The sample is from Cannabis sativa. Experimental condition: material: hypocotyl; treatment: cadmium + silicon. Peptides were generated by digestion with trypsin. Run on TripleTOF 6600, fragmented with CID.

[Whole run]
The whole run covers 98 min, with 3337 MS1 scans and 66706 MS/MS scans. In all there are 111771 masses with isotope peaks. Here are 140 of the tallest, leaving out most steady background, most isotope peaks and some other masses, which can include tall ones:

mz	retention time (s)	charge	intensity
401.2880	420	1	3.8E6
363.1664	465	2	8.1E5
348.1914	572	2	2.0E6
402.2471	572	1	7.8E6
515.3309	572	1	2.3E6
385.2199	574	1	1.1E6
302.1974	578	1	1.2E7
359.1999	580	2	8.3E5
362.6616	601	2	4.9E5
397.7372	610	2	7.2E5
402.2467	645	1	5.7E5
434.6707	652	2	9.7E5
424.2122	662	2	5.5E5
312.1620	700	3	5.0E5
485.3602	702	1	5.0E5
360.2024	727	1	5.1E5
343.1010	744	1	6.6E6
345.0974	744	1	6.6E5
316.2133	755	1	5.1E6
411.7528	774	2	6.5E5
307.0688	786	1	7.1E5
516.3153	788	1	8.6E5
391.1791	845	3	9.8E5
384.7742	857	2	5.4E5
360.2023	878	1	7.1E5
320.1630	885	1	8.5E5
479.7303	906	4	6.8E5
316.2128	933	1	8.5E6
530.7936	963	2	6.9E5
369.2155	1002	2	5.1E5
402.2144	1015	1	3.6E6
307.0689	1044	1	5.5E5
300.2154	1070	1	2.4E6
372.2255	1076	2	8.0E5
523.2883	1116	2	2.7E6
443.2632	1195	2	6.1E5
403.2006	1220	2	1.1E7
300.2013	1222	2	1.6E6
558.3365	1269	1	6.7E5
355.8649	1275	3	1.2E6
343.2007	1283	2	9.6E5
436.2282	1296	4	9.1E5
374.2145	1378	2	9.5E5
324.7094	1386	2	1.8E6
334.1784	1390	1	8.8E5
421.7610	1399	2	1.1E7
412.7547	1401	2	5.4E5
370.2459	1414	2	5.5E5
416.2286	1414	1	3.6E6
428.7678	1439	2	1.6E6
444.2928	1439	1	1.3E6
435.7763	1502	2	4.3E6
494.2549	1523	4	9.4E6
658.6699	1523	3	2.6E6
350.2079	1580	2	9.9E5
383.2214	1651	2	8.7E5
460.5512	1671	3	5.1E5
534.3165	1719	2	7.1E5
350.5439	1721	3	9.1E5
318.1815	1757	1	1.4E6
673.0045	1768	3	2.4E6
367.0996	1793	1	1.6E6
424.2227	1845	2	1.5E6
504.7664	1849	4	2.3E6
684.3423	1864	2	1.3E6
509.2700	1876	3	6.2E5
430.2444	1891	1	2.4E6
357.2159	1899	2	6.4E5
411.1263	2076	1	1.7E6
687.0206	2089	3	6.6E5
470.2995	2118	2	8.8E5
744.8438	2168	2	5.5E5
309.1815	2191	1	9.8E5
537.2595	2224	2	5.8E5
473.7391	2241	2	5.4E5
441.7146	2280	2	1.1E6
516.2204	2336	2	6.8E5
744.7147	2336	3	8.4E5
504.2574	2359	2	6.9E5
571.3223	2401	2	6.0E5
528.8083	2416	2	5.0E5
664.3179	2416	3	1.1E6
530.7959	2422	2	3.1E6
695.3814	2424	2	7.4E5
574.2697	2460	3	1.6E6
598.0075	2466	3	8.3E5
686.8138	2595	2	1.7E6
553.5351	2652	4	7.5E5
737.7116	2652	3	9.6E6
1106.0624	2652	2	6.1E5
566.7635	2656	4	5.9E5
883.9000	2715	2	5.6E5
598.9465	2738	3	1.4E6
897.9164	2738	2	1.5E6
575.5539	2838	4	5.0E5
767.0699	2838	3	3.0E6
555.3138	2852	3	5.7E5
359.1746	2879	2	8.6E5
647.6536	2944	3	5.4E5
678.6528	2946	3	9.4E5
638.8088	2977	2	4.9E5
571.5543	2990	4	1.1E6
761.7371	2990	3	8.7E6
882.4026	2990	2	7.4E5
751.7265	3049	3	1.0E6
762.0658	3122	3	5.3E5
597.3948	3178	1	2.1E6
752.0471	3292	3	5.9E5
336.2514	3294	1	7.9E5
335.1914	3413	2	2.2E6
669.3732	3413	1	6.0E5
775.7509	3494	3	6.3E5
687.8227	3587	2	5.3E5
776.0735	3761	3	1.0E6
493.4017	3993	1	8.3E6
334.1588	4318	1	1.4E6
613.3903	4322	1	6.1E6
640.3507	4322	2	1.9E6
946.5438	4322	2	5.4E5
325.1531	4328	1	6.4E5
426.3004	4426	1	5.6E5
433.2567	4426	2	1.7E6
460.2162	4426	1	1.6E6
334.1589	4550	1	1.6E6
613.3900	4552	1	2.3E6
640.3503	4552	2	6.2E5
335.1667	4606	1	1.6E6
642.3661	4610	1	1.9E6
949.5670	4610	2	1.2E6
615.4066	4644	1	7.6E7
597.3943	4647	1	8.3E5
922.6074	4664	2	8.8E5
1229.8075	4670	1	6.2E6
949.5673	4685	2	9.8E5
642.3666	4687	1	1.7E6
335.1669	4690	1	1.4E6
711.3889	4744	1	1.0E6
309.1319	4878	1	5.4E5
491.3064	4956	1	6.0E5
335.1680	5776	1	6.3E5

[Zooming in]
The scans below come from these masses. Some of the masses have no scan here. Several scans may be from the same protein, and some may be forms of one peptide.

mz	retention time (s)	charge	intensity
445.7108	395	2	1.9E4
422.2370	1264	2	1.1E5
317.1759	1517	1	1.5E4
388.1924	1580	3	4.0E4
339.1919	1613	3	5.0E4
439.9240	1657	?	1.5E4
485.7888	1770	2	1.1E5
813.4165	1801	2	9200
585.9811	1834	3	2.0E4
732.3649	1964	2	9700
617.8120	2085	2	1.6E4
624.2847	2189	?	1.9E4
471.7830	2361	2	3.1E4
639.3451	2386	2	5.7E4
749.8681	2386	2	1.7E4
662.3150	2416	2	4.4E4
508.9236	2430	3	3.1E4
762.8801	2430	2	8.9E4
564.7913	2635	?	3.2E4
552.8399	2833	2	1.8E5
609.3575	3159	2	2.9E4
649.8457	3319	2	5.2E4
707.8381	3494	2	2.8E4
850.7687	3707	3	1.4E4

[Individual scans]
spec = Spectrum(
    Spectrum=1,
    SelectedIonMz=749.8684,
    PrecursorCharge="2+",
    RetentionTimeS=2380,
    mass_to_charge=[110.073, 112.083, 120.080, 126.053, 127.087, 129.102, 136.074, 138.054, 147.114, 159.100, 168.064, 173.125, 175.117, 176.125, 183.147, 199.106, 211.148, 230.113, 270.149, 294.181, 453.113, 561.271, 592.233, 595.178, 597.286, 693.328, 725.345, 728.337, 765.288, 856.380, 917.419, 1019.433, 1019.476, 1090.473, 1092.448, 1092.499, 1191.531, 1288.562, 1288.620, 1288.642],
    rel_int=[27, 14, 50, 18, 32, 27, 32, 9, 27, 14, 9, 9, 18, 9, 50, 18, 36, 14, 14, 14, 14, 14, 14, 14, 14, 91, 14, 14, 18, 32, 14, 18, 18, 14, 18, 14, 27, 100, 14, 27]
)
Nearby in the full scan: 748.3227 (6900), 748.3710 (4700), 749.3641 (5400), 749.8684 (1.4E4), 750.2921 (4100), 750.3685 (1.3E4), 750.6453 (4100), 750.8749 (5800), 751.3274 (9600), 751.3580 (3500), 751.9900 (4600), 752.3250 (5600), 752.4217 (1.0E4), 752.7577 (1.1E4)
Fragment annotation: 147.114 y1 +K, 294.181 y2 +F, 597.286 y5 +SSE, 728.337 y6 +M, 856.380 y8 +GA, 1019.433 y9 +Y, 1090.473 y10 +A, 1191.531 y11 +T, 693.328 y13++ +PP, 211.148 b2 +LP, 129.102 y1-H2O, 183.147 a2, 199.106 int(PT), 120.080 Imm-F, 136.074 Imm-Y
Candidate: LPPTAYGAMSSEFK
Reliability: near certain, 99%
Also possible: none close

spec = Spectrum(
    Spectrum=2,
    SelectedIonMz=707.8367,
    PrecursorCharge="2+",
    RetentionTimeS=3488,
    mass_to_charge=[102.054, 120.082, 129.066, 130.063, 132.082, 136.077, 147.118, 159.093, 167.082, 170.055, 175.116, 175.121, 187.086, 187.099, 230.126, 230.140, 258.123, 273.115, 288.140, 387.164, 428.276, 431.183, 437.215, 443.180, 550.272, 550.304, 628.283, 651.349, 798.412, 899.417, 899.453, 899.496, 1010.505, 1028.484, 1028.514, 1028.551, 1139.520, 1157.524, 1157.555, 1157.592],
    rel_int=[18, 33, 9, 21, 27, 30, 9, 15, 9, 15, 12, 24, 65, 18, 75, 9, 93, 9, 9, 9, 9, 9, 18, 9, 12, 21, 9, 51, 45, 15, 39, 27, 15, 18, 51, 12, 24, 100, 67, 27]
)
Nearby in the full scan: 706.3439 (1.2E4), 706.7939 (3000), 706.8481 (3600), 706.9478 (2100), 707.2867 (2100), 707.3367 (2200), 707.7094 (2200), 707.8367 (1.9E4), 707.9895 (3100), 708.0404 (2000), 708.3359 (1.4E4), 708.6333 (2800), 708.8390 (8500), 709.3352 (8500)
Fragment annotation: 175.121 y1 +R, 437.215 y3 +FD, 550.304 y4 +L, 651.349 y5 +T, 798.412 y6 +F, 899.453 y7 +T, 1028.514 y8 +E, 1157.555 y9 +E, 258.123 b2 +AW, 387.164 b3 +E, 273.115 y2-NH3, 1010.505 y8-H2O, 1139.520 y9-H2O, 230.126 a2, 120.082 Imm-F, 159.093 Imm-W
Candidate: AWEETFTLFDR
Reliability: near certain, 99%
Also possible: none close

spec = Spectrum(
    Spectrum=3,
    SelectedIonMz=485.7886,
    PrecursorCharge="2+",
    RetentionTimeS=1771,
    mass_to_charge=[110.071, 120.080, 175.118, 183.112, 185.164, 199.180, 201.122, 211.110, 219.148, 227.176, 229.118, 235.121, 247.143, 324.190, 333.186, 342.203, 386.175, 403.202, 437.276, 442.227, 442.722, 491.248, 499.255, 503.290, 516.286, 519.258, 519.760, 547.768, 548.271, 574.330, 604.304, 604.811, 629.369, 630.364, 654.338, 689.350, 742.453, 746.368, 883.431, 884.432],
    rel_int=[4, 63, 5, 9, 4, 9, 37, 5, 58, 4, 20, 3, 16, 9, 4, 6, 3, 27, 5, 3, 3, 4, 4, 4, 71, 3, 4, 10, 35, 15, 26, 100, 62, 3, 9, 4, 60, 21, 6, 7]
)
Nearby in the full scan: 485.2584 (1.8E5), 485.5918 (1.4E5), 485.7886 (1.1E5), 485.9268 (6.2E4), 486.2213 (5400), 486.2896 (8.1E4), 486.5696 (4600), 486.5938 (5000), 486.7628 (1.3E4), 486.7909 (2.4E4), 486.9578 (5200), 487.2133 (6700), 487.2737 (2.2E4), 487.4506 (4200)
Fragment annotation: 175.118 y1 +R, 403.202 y3 +NN, 516.286 y4 +L, 629.369 y5 +L, 742.453 y6 +L, 229.118 b2 +EV, 342.203 b3 +L, 386.175 y3-NH3, 499.255 y4-NH3, 324.190 b3-H2O, 437.276 b4-H2O, 201.122 a2, 199.180 int(LL-CO), 227.176 int(LL)
Candidate: EVLLLNNR
Reliability: near certain, 99%
Also possible: none close
Likely interfering peptide: FVIGGPHGDAGLTGR (3+), giving 247.143 b2, 333.186 y3, 503.290 y5, 574.330 y6, 689.350 y7, 883.431 y9

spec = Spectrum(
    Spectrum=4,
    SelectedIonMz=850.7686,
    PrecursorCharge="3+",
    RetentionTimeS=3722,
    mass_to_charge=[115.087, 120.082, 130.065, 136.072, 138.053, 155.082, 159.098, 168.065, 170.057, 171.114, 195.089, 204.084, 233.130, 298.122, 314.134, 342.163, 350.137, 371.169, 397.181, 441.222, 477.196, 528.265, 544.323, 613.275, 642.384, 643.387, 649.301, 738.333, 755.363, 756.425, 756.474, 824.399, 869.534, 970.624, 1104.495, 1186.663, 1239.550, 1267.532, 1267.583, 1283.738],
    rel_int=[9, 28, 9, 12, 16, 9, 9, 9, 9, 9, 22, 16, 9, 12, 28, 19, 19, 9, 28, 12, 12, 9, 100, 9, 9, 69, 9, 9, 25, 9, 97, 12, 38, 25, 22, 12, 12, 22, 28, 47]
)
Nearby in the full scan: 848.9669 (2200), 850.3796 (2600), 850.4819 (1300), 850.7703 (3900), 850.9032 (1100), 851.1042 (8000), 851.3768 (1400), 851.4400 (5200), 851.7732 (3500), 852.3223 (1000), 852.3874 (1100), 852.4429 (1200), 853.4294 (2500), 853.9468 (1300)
Fragment annotation: 544.323 y5, 643.387 y6 +V, 756.474 y7 +L, 1186.663 y11, 1283.738 y12 +P, 195.089 b2 +GH, 441.222 b4 +FV, 755.363 b6 +WQ, 1104.495 b9 +SFD, 1267.532 b10 +Y, 738.333 b6-NH3, 824.399 b7-H2O, 314.134 int(PTD), 350.137 int(SFD), 477.196 int(DYPT), 528.265 int(PTDTI), 120.082 Imm-F
Candidate: GHFVWQSFDYPTDTILVGQALR
Reliability: very likely, 90%
Also possible: none close

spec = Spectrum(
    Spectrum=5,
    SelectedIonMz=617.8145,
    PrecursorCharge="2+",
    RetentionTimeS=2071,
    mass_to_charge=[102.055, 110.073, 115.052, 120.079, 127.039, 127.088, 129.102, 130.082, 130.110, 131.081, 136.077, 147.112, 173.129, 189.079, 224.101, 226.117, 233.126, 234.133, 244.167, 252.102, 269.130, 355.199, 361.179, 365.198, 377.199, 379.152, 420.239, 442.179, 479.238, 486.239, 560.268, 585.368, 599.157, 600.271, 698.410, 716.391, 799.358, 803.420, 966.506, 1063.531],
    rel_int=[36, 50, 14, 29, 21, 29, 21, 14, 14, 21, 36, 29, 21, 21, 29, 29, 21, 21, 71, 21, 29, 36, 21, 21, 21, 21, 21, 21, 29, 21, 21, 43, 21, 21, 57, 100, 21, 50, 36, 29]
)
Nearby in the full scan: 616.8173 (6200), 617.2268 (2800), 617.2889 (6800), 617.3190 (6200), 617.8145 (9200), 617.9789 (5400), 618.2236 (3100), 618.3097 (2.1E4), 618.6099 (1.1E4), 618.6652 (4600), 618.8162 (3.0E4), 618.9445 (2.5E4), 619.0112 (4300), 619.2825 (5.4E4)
Fragment annotation: 147.112 y1 +K, 244.167 y2 +P, 585.368 y5 +VLE, 716.391 y6 +M, 803.420 y7 +S, 966.506 y8 +Y, 1063.531 y9 +P, 269.130 b3 +NGP, 129.102 y1-H2O, 355.199 y3-H2O, 252.102 b3-NH3, 102.055 Imm-E, 136.077 Imm-Y
Candidate: NGPYSMVLEPK
Reliability: near certain, 99%
Also possible: none close

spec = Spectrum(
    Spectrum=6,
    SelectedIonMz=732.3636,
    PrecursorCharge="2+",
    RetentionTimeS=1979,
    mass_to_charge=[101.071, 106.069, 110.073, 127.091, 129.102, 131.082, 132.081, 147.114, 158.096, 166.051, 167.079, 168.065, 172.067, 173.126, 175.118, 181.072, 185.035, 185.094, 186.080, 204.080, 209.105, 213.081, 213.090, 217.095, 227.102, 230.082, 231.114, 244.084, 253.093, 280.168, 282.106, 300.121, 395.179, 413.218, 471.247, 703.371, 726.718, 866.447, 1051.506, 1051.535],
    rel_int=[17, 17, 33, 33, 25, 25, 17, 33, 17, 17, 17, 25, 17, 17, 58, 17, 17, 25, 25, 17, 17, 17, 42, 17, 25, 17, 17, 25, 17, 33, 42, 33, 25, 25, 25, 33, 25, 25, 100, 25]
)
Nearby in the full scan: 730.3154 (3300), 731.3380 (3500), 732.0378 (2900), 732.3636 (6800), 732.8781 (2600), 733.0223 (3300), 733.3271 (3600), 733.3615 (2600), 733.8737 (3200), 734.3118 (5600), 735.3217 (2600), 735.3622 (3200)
Fragment annotation: 147.114 y1 +K, 703.371 y7, 866.447 y8 +Y, 1051.506 y10 +GQ, 213.090 b2 +DP, 300.121 b3 +S, 129.102 y1-H2O, 282.106 b3-H2O, 185.094 a2, 101.071 Imm-Q
Candidate: DPSLGQYVNSANAK
Reliability: very likely, 90%
Also possible: none close

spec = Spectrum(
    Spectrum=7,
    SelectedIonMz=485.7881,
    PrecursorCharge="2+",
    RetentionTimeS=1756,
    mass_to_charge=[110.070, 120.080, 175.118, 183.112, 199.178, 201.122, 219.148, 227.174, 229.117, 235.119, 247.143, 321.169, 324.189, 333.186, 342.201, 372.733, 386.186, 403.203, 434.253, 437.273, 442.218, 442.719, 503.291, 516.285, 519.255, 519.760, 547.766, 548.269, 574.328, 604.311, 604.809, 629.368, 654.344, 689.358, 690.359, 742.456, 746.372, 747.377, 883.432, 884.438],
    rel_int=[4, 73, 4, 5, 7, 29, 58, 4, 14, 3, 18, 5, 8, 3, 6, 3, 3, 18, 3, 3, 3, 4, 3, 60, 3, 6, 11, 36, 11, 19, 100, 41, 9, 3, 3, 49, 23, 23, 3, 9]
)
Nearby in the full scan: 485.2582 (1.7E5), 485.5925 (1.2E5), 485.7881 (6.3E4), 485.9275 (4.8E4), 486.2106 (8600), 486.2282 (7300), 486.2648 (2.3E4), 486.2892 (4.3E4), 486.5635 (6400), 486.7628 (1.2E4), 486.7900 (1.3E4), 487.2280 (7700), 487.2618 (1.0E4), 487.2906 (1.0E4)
Same precursor as scan 3 and at about the same time. The peaks in common include that scan's b2, b3, y1, y3, y4, y5 and y6.
Fragment annotation: 175.118 y1 +R, 403.203 y3 +NN, 516.285 y4 +L, 629.368 y5 +L, 742.456 y6 +L, 229.117 b2 +EV, 342.201 b3 +L, 324.189 b3-H2O, 437.273 b4-H2O, 201.122 a2
Candidate: EVLLLNNR
Reliability: near certain, 99%
Also possible: none close
Likely interfering peptide: FVIGGPHGDAGLTGR (3+), giving 247.143 b2, 333.186 y3, 503.291 y5, 574.328 y6, 689.358 y7, 746.372 y8, 883.432 y9

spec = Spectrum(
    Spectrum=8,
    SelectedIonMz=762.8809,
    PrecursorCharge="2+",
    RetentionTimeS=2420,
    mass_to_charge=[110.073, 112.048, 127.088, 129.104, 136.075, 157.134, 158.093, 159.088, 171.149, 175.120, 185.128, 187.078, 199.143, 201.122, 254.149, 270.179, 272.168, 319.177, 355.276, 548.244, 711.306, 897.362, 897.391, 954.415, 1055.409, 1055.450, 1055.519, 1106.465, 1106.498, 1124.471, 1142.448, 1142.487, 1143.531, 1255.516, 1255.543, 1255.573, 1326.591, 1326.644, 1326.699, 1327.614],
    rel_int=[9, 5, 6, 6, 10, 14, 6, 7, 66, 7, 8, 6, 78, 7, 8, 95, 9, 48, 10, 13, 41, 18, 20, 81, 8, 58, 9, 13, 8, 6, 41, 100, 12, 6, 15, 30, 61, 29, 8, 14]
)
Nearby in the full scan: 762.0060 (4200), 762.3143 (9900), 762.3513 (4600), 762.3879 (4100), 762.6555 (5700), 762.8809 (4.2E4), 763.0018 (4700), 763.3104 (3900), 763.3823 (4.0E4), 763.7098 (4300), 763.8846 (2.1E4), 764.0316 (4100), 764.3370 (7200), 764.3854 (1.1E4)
Fragment annotation: 175.120 y1 +R, 319.177 y3 +GS, 548.244 y5 +ND, 711.306 y6 +Y, 897.391 y7 +W, 954.415 y8 +G, 1055.450 y9 +T, 1142.487 y10 +S, 1255.573 y11 +L, 1326.591 y12 +A, 199.143 b2 +VV, 270.179 b3 +A, 158.093 y1-NH3, 1124.471 y10-H2O, 171.149 a2, 157.134 int(AL-CO), 185.128 int(AL), 201.122 int(LS), 136.075 Imm-Y
Candidate: VVALSTGWYNDGSR
Reliability: near certain, 99%
Also possible: none close

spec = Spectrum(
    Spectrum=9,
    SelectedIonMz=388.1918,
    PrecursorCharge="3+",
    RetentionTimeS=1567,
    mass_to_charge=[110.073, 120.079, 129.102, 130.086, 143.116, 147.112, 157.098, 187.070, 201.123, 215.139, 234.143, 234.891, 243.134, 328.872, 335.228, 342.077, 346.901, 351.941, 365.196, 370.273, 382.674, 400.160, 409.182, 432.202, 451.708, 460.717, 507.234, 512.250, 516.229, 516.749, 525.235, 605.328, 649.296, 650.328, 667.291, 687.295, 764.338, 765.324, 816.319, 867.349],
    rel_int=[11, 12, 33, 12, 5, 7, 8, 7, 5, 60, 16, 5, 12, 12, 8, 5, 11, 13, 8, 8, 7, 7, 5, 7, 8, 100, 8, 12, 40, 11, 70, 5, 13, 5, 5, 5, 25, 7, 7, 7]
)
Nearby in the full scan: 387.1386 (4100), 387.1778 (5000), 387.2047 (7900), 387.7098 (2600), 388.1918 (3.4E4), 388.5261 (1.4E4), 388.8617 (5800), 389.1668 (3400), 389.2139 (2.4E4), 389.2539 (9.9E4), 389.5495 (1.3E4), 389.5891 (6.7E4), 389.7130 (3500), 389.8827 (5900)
Fragment annotation: 147.112 y1 +K, 234.143 y2 +S, 512.250 y4 +FM, 649.296 y5 +H, 764.338 y6 +D, 382.674 y6++, 432.202 y7++ +V, 460.717 y8++ +G, 525.235 y9++ +E, 243.134 b2 +IE, 129.102 y1-H2O, 130.086 y1-NH3, 451.708 y8-H2O++, 516.229 y9-H2O++, 215.139 a2, 157.098 int(GV), 187.070 int(EG), 400.160 int(DHF), 409.182 int(GVDH), 110.073 Imm-H, 120.079 Imm-F
Candidate: IEGVDHFMSK
Reliability: near certain, 99%
Also possible: none close

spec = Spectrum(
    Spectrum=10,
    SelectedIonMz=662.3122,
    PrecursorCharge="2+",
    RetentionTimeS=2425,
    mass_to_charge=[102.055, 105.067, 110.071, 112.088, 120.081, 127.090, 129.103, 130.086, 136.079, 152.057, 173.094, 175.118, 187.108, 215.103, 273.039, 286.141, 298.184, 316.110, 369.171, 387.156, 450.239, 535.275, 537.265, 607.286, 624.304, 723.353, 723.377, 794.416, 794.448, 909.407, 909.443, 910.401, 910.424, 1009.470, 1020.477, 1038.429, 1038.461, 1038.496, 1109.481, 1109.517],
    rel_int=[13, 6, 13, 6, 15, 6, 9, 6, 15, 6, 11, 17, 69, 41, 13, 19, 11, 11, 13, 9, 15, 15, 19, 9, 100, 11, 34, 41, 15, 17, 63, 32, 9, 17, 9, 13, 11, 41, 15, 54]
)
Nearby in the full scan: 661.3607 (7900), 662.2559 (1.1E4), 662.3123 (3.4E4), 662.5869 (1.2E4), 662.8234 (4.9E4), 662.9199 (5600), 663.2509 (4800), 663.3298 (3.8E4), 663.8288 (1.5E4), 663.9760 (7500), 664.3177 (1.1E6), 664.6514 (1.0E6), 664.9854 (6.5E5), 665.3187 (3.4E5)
Fragment annotation: 175.118 y1 +R, 450.239 y4 +FGA, 624.304 y6 +SS, 723.377 y7 +V, 794.416 y8 +A, 909.443 y9 +D, 1038.496 y10 +E, 1109.517 y11 +A, 215.103 b2 +DV, 286.141 b3 +A, 607.286 y6-NH3, 1020.477 y10-H2O, 187.108 a2, 102.055 Imm-E, 112.088 Imm-R-NH3, 120.081 Imm-F
Candidate: DVAEDAVSSFGAR
Reliability: near certain, 99%
Also possible: none close

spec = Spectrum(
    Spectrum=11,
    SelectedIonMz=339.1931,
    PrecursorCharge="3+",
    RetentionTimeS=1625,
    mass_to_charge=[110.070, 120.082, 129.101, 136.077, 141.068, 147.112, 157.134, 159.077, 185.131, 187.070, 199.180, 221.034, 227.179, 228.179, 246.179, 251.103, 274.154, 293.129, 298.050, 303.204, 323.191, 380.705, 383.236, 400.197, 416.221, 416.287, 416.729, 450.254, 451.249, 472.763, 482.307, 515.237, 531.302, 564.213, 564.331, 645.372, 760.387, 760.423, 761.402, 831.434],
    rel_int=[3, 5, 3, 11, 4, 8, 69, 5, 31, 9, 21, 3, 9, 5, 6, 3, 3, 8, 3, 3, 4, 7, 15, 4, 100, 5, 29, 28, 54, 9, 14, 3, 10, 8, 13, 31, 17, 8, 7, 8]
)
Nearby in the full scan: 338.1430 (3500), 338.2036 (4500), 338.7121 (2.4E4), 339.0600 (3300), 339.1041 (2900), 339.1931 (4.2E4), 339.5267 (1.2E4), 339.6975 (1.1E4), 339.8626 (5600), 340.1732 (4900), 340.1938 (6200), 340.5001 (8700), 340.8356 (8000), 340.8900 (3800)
Fragment annotation: 147.112 y1 +K, 246.179 y2 +V, 383.236 y3 +H, 482.307 y4 +V, 645.372 y5 +Y, 323.191 y5++, 760.387 y6 +D, 380.705 y6++, 831.434 y7 +A, 416.221 y7++, 472.763 y8++ +L, 185.131 b2 +AL, 129.101 y1-H2O, 157.134 a2, 159.077 int(AD-CO), 187.070 int(AD), 400.197 int(YVH), 110.070 Imm-H, 136.077 Imm-Y
Candidate: ALADYVHVK
Reliability: near certain, 99%
Also possible: none close

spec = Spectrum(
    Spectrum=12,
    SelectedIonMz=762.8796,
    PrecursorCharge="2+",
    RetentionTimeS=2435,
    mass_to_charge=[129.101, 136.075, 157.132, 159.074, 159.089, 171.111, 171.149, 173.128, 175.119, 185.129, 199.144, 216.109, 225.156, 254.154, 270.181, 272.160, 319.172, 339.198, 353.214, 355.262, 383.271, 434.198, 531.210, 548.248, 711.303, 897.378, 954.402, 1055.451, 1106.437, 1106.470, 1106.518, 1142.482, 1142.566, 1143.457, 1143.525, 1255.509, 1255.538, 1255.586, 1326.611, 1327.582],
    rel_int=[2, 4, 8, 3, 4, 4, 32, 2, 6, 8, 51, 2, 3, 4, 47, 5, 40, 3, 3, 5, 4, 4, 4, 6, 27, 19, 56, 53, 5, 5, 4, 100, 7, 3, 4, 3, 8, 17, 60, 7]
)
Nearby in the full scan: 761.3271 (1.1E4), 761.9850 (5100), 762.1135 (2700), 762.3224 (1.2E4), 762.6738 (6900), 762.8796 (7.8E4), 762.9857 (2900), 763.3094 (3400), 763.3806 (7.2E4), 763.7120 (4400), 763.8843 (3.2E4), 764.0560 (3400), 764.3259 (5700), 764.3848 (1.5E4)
The same precursor as scan 8 and at about the same time. Recurring here: that scan's y5, y6, y7, y8, y9, y10, y11 and y12.
Fragment annotation: 175.119 y1 +R, 319.172 y3 +GS, 434.198 y4 +D, 548.248 y5 +N, 711.303 y6 +Y, 897.378 y7 +W, 954.402 y8 +G, 1055.451 y9 +T, 1142.482 y10 +S, 1255.586 y11 +L, 1326.611 y12 +A, 199.144 b2 +VV, 270.181 b3 +A, 383.271 b4 +L, 531.210 y5-NH3, 171.149 a2, 157.132 int(AL-CO), 171.111 int(VA), 185.129 int(AL), 272.160 int(ALS), 136.075 Imm-Y, 159.089 Imm-W
Candidate: VVALSTGWYNDGSR
Reliability: near certain, 99%
Also possible: none close

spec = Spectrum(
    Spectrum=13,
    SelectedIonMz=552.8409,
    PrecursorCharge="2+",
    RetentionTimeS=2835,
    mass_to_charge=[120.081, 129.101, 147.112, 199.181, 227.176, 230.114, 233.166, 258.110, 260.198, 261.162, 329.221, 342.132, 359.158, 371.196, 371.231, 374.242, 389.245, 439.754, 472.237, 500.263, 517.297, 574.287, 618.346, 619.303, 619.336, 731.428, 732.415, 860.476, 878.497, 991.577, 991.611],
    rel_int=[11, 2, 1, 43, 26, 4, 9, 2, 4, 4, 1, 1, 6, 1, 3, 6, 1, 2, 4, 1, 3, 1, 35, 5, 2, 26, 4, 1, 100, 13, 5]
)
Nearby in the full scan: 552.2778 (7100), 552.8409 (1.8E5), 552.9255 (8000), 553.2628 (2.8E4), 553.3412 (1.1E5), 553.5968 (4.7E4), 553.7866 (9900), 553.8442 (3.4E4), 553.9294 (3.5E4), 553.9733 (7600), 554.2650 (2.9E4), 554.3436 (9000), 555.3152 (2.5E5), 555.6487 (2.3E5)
Fragment annotation: 147.112 y1 +K, 260.198 y2 +L, 389.245 y3 +E, 517.297 y4 +Q, 618.346 y5 +T, 731.428 y6 +I, 878.497 y7 +F, 439.754 y7++, 991.577 y8 +L, 227.176 b2 +IL, 374.242 b3 +F, 129.101 y1-H2O, 371.231 y3-H2O, 500.263 y4-NH3, 860.476 y7-H2O, 199.181 a2, 230.114 int(TQ), 233.166 int(LF-CO), 258.110 int(QE), 261.162 int(LF), 359.158 int(TQE), 472.237 int(ITQE), 120.081 Imm-F
Candidate: ILFITQELK
Reliability: near certain, 99%
Also possible: none close

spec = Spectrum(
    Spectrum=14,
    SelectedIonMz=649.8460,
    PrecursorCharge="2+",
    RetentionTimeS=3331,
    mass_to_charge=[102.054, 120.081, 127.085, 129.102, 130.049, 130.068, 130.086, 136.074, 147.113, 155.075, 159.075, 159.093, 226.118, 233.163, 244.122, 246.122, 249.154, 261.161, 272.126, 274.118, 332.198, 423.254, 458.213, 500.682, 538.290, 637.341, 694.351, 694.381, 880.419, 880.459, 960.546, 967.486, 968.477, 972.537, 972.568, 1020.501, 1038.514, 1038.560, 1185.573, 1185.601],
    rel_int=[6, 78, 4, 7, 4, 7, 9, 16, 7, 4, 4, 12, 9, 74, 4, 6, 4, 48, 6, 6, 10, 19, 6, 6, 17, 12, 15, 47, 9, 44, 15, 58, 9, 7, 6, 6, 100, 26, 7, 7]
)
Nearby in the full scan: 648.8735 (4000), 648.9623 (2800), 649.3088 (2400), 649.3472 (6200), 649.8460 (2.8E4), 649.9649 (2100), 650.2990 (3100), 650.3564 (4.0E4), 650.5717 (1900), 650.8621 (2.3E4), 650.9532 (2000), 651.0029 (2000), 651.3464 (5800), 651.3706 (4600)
Fragment annotation: 147.113 y1 +K, 538.290 y4 +DYL, 694.381 y6 +GV, 880.459 y7 +W, 967.486 y8 +S, 1185.601 y10 +FA, 261.161 b2 +LF, 332.198 b3 +A, 129.102 y1-H2O, 130.086 y1-NH3, 233.163 a2, 159.075 int(AS), 272.126 int(GVD), 274.118 int(SW), 120.081 Imm-F, 136.074 Imm-Y, 159.093 Imm-W
Candidate: LFASWGVDYLK
Reliability: near certain, 99%
Also possible: none close

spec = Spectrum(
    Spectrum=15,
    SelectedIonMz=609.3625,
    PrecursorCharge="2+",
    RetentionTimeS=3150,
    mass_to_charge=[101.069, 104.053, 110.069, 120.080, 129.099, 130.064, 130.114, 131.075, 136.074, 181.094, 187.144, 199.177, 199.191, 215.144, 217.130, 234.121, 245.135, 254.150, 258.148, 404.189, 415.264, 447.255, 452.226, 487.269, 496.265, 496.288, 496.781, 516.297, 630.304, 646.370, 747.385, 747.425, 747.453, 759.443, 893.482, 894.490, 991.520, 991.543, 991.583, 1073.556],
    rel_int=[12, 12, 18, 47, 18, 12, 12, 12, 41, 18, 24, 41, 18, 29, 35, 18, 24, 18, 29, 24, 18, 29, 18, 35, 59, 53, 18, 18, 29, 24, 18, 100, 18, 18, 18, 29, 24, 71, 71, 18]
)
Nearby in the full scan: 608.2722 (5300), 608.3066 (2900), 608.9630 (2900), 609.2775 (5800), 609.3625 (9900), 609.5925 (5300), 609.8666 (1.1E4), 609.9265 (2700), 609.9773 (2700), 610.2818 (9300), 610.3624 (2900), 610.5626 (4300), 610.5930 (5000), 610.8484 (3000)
Fragment annotation: 646.370 y6, 747.425 y7 +T, 894.490 y8 +F, 991.543 y9 +P, 258.148 y2-H2O, 487.269 y9-H2O++, 199.177 a2, 120.080 Imm-F
Candidate: LIPFTGILSEK
Reliability: very likely, 85%
Also possible: none close

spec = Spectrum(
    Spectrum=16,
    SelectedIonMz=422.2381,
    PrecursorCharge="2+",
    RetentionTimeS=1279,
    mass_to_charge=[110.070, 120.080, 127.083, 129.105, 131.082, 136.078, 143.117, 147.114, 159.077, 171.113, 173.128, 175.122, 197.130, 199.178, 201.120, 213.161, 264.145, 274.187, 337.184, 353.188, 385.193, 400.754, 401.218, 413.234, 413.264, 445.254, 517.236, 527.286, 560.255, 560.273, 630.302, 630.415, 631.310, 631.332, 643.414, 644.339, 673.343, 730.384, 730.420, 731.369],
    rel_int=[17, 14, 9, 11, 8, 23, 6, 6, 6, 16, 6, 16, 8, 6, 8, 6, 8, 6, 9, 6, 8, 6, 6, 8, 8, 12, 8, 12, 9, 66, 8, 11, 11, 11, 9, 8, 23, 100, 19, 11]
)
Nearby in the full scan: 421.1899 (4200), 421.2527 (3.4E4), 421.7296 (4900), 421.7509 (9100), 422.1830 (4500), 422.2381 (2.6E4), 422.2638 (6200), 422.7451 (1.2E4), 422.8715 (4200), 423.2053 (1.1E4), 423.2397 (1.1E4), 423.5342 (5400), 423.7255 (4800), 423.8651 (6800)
Fragment annotation: 175.122 y1 +R, 274.187 y2 +V, 445.254 y4 +GN, 560.273 y5 +D, 337.184 y6++ +I, 730.384 y7 +G, 171.113 b2 +LG, 143.117 a2, 413.234 precursor-H2O++
Candidate: LGIDGNVR
Reliability: near certain, 99%
Also possible: none close

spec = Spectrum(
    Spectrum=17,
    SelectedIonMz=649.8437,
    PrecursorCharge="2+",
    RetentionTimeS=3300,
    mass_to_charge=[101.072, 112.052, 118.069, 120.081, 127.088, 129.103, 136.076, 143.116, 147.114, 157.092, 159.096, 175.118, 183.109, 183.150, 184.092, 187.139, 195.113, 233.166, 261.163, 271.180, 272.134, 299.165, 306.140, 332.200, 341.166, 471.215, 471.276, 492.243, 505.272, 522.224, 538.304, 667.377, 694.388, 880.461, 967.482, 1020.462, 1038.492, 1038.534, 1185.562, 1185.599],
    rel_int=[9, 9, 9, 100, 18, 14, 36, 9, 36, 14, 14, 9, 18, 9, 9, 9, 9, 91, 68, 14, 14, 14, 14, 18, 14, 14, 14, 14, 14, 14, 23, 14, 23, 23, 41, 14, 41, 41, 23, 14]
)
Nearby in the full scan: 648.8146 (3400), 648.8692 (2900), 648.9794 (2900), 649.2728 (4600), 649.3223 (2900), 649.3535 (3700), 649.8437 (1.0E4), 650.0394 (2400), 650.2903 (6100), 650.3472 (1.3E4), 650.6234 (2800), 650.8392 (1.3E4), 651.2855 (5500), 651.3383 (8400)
The same precursor as scan 14. Shared peaks include that scan's b2, b3, y1, y6, y7, y8 and y10.
Fragment annotation: 147.114 y1 +K, 694.388 y6, 880.461 y7 +W, 967.482 y8 +S, 1038.534 y9 +A, 1185.599 y10 +F, 261.163 b2 +LF, 332.200 b3 +A, 129.103 y1-H2O, 233.166 a2, 120.081 Imm-F, 136.076 Imm-Y, 159.096 Imm-W
Candidate: LFASWGVDYLK
Reliability: near certain, 99%
Also possible: none close

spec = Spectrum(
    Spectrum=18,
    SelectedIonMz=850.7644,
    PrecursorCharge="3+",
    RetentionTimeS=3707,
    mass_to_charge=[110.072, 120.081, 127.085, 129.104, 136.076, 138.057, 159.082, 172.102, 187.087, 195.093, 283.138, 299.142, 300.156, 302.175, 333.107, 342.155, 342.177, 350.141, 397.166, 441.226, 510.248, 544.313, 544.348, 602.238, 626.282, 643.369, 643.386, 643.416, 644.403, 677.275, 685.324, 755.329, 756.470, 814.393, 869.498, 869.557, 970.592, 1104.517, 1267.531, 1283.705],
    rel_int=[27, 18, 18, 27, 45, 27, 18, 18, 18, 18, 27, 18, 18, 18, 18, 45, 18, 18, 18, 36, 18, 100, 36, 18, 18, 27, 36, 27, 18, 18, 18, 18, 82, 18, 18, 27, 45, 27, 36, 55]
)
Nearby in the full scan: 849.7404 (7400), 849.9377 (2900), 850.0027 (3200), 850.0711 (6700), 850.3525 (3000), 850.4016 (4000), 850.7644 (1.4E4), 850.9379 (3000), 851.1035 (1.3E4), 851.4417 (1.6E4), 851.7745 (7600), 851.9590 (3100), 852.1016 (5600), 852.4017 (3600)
The same precursor as scan 4 and at about the same time. Recurring here: scan 4's b4, b10, y5, y6 and y7.
Fragment annotation: 544.313 y5, 643.386 y6 +V, 756.470 y7 +L, 869.557 y8 +I, 970.592 y9 +T, 342.155 b3 +GHF, 441.226 b4 +V, 1267.531 b10, 110.072 Imm-H, 120.081 Imm-F, 136.076 Imm-Y
Candidate: GHFVWQSFDYPTDTILVGQALR
Reliability: very likely, 90%
Also possible: none close

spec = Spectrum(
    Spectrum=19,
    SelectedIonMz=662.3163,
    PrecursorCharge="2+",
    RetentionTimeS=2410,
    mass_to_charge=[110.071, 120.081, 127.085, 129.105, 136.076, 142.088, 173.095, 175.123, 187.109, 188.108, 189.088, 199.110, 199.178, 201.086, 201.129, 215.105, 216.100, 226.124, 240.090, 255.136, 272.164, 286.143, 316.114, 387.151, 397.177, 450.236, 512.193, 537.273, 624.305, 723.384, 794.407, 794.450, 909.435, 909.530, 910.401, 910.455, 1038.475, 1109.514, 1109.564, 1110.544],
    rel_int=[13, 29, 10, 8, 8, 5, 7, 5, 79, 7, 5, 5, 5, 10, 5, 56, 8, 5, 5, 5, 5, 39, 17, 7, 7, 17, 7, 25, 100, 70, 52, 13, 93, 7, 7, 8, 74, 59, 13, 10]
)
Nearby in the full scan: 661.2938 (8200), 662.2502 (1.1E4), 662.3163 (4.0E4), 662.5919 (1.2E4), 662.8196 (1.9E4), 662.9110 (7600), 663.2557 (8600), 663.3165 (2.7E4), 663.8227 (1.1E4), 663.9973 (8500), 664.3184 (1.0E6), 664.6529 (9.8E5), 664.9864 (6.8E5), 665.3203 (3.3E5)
Same precursor as scan 10 and at about the same time. The peaks in common include scan 10's b2, y6, y8, y9, y10 and y11.
Fragment annotation: 537.273 y5, 624.305 y6 +S, 794.407 y8 +AV, 909.435 y9 +D, 1038.475 y10 +E, 1109.514 y11 +A, 215.105 b2 +DV, 512.193 b5-H2O, 187.109 a2, 201.086 int(AE), 316.114 int(AED), 387.151 int(AEDA), 120.081 Imm-F
Candidate: DVAEDAVSSFGAR
Reliability: near certain, 99%
Also possible: none close

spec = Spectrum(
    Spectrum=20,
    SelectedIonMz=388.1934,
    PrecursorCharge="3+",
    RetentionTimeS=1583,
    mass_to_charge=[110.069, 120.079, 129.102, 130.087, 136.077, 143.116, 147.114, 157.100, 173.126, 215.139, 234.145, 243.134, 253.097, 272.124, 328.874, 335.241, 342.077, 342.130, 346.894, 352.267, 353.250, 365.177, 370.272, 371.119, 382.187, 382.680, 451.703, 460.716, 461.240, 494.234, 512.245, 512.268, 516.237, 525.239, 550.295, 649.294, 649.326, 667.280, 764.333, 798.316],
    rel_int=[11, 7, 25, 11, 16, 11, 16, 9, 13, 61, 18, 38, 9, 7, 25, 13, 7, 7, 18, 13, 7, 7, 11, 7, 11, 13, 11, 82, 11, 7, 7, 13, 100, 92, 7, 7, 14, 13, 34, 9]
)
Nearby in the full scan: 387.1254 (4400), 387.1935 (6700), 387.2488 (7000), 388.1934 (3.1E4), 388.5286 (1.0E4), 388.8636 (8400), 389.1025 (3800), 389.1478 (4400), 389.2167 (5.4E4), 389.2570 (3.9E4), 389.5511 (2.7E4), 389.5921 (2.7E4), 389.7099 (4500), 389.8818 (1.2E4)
Same precursor as scan 9 and at about the same time. Recurring here: that scan's b2, y1, y2, y4, y6, y6++, y8++ and y9++.
Fragment annotation: 147.114 y1 +K, 234.145 y2 +S, 512.245 y4 +FM, 764.333 y6 +DH, 382.680 y6++, 460.716 y8++ +GV, 525.239 y9++ +E, 243.134 b2 +IE, 129.102 y1-H2O, 130.087 y1-NH3, 494.234 y4-H2O, 516.237 y9-H2O++, 215.139 a2, 382.187 precursor-H2O+++, 272.124 int(GVD), 110.069 Imm-H, 120.079 Imm-F
Candidate: IEGVDHFMSK
Reliability: near certain, 99%
Also possible: none close

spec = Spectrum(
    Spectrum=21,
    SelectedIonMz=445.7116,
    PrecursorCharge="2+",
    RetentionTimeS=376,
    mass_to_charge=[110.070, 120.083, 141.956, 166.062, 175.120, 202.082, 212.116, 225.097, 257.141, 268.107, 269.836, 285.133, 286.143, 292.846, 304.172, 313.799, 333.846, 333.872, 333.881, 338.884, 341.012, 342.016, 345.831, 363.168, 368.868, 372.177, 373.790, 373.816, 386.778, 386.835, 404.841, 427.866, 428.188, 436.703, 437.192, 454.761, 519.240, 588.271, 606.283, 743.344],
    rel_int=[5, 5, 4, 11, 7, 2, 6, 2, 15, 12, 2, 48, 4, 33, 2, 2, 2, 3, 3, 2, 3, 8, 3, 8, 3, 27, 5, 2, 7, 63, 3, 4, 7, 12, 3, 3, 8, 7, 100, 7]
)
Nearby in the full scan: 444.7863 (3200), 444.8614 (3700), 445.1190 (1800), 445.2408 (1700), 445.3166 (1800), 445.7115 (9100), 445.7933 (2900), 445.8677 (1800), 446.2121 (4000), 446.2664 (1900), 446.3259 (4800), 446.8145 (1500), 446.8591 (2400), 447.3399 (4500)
Fragment annotation: none made
Candidate: unknown

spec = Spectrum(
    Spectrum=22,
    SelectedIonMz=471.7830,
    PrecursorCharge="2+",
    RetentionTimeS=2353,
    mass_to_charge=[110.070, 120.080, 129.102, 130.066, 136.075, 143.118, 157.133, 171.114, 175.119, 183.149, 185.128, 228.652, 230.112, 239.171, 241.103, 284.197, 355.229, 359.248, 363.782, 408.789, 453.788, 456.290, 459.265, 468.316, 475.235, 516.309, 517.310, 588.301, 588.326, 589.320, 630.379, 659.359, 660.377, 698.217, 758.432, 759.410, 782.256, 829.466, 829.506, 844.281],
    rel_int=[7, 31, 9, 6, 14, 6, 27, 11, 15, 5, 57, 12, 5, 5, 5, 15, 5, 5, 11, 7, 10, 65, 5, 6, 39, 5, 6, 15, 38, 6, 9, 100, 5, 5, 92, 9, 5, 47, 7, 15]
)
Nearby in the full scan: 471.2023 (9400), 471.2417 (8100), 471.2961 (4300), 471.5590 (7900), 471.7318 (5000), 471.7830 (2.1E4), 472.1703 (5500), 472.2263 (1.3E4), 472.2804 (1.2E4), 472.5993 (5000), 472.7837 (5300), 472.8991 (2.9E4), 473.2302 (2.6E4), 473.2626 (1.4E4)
Fragment annotation: 175.119 y1 +R, 475.235 y3 +WN, 588.326 y4 +L, 659.359 y5 +A, 758.432 y6 +V, 829.466 y7 +A, 185.128 b2 +LA, 284.197 b3 +V, 355.229 b4 +A, 468.316 b5 +L, 157.133 a2, 143.118 int(AV-CO), 171.114 int(AV)
Candidate: LAVALWNR
Reliability: near certain, 99%
Also possible: none close

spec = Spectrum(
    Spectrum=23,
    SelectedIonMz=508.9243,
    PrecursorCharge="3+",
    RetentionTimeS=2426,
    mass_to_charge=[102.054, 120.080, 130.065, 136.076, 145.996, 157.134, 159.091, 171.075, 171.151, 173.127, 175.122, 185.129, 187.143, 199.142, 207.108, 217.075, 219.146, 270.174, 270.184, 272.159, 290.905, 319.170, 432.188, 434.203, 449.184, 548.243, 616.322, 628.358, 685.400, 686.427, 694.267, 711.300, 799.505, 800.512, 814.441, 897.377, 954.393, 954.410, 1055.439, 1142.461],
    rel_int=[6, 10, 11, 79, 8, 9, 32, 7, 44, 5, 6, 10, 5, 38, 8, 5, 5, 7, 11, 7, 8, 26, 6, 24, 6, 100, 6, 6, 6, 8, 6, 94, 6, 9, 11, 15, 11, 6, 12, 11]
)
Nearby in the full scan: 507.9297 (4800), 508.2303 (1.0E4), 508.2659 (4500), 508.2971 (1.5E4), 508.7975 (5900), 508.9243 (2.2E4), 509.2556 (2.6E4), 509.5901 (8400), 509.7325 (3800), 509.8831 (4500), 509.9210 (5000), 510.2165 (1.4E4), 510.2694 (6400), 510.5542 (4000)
Same neutral mass as scan 8, in a different charge state and at about the same time. Shared peaks include that scan's y1, y3, y5, y6, y7, y8, y9 and y10.
Fragment annotation: 175.122 y1 +R, 319.170 y3 +GS, 434.203 y4 +D, 548.243 y5 +N, 711.300 y6 +Y, 897.377 y7 +W, 449.184 y7++, 954.410 y8 +G, 1055.439 y9 +T, 1142.461 y10 +S, 199.142 b2 +VV, 270.184 b3 +A, 628.358 b7, 814.441 b8 +W, 694.267 y6-NH3, 171.151 a2, 157.134 int(AL-CO), 185.129 int(AL), 272.159 int(ALS), 136.076 Imm-Y, 159.091 Imm-W
Candidate: VVALSTGWYNDGSR
Reliability: near certain, 99%
Also possible: none close

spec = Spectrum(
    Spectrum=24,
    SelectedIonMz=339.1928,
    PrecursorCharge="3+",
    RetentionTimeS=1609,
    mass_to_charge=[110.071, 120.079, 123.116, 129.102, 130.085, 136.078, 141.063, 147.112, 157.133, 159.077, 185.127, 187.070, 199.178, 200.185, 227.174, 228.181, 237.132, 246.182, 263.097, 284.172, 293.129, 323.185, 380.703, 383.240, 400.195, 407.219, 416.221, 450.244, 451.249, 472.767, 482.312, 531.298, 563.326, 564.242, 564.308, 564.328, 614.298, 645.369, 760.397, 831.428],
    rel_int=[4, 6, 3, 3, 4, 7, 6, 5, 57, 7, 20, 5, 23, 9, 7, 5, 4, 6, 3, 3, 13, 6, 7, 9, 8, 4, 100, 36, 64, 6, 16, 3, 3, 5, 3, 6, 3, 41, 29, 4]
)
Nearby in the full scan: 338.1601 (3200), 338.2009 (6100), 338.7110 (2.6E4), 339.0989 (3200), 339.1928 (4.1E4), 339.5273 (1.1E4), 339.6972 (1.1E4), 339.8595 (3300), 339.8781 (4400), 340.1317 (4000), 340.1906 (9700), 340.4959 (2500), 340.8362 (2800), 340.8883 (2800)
Same precursor as scan 11 and at about the same time. Recurring here: scan 11's y4, y5, y5++, y6, y6++, y7, y7++ and y8++.
Fragment annotation: 147.112 y1 +K, 246.182 y2 +V, 383.240 y3 +H, 482.312 y4 +V, 645.369 y5 +Y, 323.185 y5++, 760.397 y6 +D, 380.703 y6++, 831.428 y7 +A, 416.221 y7++, 472.767 y8++ +L, 185.127 b2 +AL, 129.102 y1-H2O, 130.085 y1-NH3, 407.219 y7-H2O++, 157.133 a2, 159.077 int(AD-CO), 187.070 int(AD), 237.132 int(VH), 400.195 int(YVH), 110.071 Imm-H, 136.078 Imm-Y
Candidate: ALADYVHVK
Reliability: near certain, 99%
Also possible: none close

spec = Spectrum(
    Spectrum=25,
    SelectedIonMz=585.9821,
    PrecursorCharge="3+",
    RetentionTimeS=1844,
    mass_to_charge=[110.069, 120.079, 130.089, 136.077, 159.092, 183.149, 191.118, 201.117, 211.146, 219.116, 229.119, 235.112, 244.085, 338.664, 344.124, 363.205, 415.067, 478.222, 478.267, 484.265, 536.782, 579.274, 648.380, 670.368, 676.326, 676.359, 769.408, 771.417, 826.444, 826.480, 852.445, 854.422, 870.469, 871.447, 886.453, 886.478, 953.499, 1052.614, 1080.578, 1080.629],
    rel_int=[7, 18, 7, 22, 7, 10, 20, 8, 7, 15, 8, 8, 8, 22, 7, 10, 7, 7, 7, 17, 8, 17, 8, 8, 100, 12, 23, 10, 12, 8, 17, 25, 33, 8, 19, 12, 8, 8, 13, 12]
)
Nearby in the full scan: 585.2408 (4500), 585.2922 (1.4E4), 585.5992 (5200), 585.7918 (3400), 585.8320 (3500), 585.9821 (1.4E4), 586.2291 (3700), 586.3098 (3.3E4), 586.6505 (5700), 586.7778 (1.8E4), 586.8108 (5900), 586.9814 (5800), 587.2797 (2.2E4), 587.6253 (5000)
Fragment annotation: 363.205 y3 +STR, 478.222 y4 +D, 579.274 y5 +T, 676.326 y6 +P, 338.664 y6++, 886.453 y8 +PI, 769.408 b7, 870.469 b8 +T, 484.265 b9++ +P, 852.445 b8-H2O, 183.149 int(PI-CO), 211.146 int(PI)
Candidate: VGRIEDVTPIPTDSTR
Reliability: very likely, 90%
Also possible: none close

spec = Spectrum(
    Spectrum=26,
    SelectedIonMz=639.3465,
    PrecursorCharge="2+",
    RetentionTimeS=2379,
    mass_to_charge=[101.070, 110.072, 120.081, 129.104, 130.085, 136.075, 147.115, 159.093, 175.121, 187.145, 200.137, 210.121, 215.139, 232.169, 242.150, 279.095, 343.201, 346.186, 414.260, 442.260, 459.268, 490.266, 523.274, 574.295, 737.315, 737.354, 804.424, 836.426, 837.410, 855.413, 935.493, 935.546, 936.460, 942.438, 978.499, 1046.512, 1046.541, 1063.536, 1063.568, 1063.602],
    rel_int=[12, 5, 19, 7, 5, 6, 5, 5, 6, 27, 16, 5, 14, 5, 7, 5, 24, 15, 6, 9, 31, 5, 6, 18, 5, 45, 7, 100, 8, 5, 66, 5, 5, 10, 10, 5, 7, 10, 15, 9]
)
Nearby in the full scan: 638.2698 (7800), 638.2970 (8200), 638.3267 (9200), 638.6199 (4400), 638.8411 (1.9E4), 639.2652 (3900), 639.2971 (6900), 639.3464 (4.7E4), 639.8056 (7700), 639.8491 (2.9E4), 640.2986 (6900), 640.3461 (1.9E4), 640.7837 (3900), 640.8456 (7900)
Fragment annotation: 175.121 y1 +R, 346.186 y4 +GGG, 459.268 y5 +I, 574.295 y6 +D, 737.354 y7 +Y, 836.426 y8 +V, 935.493 y9 +V, 1063.568 y10 +Q, 215.139 b2 +TL, 343.201 b3 +Q, 442.260 b4 +V, 1046.541 b10, 523.274 y10-H2O++, 187.145 a2, 242.150 int(LQ), 279.095 int(YD), 490.266 int(QVVY), 101.070 Imm-Q, 136.075 Imm-Y
Candidate: TLQVVYDIGGGR
Reliability: near certain, 99%
Also possible: none close

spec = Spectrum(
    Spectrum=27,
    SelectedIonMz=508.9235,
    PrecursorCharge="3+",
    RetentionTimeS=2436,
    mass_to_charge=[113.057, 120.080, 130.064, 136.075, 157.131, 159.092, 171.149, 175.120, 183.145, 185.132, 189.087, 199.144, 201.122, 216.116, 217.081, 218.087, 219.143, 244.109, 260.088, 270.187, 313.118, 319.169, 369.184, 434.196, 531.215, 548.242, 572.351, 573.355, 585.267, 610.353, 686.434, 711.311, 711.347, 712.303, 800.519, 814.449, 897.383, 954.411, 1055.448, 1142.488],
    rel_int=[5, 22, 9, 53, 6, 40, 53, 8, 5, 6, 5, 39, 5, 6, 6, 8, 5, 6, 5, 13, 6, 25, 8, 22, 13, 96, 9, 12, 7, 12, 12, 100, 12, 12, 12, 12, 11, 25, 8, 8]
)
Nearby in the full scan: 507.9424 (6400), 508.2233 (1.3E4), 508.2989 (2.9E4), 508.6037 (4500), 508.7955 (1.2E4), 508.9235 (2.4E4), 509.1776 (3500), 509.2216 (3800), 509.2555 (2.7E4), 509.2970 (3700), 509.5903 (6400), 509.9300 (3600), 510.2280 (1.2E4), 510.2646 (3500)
The same neutral mass as scan 8, in a different charge state and at about the same time. The peaks in common include scan 8's y1, y3, y5, y6, y7, y8, y9 and y10.
Fragment annotation: 175.120 y1 +R, 319.169 y3 +GS, 434.196 y4 +D, 548.242 y5 +N, 711.311 y6 +Y, 897.383 y7 +W, 954.411 y8 +G, 1055.448 y9 +T, 1142.488 y10 +S, 199.144 b2 +VV, 270.187 b3 +A, 814.449 b8, 531.215 y5-NH3, 610.353 b7-H2O, 171.149 a2, 189.087 int(ST), 201.122 int(LS), 244.109 int(GW), 260.088 int(DGS), 136.075 Imm-Y, 159.092 Imm-W
Candidate: VVALSTGWYNDGSR
Reliability: near certain, 99%
Also possible: none close

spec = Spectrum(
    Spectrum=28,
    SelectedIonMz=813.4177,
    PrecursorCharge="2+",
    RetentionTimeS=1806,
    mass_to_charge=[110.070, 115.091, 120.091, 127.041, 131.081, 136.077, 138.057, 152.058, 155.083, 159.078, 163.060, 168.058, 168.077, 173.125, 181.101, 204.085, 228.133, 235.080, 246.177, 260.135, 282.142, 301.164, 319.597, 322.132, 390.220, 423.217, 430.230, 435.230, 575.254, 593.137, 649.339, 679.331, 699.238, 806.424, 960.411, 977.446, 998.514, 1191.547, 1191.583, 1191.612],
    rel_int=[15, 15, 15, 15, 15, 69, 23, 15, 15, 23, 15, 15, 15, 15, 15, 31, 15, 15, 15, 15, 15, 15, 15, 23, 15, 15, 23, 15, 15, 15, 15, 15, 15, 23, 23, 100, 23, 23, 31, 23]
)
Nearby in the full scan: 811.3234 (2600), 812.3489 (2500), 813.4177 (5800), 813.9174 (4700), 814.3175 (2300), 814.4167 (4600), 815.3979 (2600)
Fragment annotation: 246.177 y2 +VK, 977.446 y11, 1191.583 y13 +TL, 159.078 b2 +TG, 322.132 b3 +Y, 435.230 b4 +L, 649.339 b6 +TL, 430.230 y4-NH3, 960.411 y11-NH3, 131.081 a2, 136.077 Imm-Y
Candidate: TGYLTLGNGGSASNSVK
Reliability: very likely, 90%
Also possible: none close

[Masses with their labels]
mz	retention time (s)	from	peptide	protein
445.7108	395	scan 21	no label	-
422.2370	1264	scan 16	LGIDGNVR	Bulb-type lectin domain-containing protein (A0A7J6DN98)
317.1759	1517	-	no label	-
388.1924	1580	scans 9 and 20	IEGVDHFMSK	Bulb-type lectin domain-containing protein (A0A7J6DN98)
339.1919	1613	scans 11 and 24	ALADYVHVK	Alpha-galactosidase (A0A803P1G8)
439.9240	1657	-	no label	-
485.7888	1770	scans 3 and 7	EVLLLNNR	Uncharacterized protein (A0A7J6EE95)
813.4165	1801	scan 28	TGYLTLGNGGSASNSVK	Peptidase A1 domain-containing protein (A0A803NGA3)
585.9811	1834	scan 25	VGRIEDVTPIPTDSTR	a variant or close relative of 40S ribosomal protein S14 (A0A7J6EP33)
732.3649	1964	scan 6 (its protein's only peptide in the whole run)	DPSLGQYVNSANAK	Bifunctional inhibitor/plant lipid transfer protein/seed storage helical domain-containing protein (A0A7J6HCF3) (rests on one peptide)
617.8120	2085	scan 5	NGPYSMVLEPK	Bulb-type lectin domain-containing protein (A0A7J6DN98)
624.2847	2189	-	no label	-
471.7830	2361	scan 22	LAVALWNR	Alpha-galactosidase (A0A803P1G8)
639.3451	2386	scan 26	TLQVVYDIGGGR	Peptidase A1 domain-containing protein (A0A803NGA3)
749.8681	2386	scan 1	LPPTAYGAMSSEFK	Peptidase A1 domain-containing protein (A0A803NGA3)
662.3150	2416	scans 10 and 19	DVAEDAVSSFGAR	Alpha-galactosidase (A0A803P1G8)
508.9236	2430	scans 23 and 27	VVALSTGWYNDGSR	Kiwellin (A0A7J6HPP1)
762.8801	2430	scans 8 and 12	VVALSTGWYNDGSR	Kiwellin (A0A7J6HPP1)
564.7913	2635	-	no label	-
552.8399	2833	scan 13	ILFITQELK	Uncharacterized protein (A0A7J6EE95)
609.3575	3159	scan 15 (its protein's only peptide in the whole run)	LIPFTGILSEK	Pectin acetylesterase (A0A7J6H325) (rests on one peptide)
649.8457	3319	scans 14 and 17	LFASWGVDYLK	Alpha-galactosidase (A0A803P1G8)
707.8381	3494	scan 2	AWEETFTLFDR	Bulb-type lectin domain-containing protein (A0A7J6DN98)
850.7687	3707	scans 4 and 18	GHFVWQSFDYPTDTILVGQALR	Bulb-type lectin domain-containing protein (A0A7J6DN98)

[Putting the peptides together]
- Scans 1, 26 and 28: 3 peptides of Peptidase A1 domain-containing protein (A0A803NGA3). These scans cover residues 311-327, 378-391 and 474-485 of its 493 residues.
- Scans 2, 4, 5, 9, 16, 18 and 20: 5 peptides of Bulb-type lectin domain-containing protein (G4B88_009940, A0A7J6DN98). These scans cover residues 158-179, 197-207, 284-291, 303-313 and 374-383 of its 844 residues.
- Scans 3, 7 and 13: 2 peptides of Uncharacterized protein (G4B88_022260, A0A7J6EE95). These scans cover residues 79-87 and 273-280 of its 449 residues.
- Scans 10, 11, 14, 17, 19, 22 and 24: 4 peptides of Alpha-galactosidase (A0A803P1G8). These scans cover residues 357-365, 396-406, 580-587 and 619-631 of its 685 residues.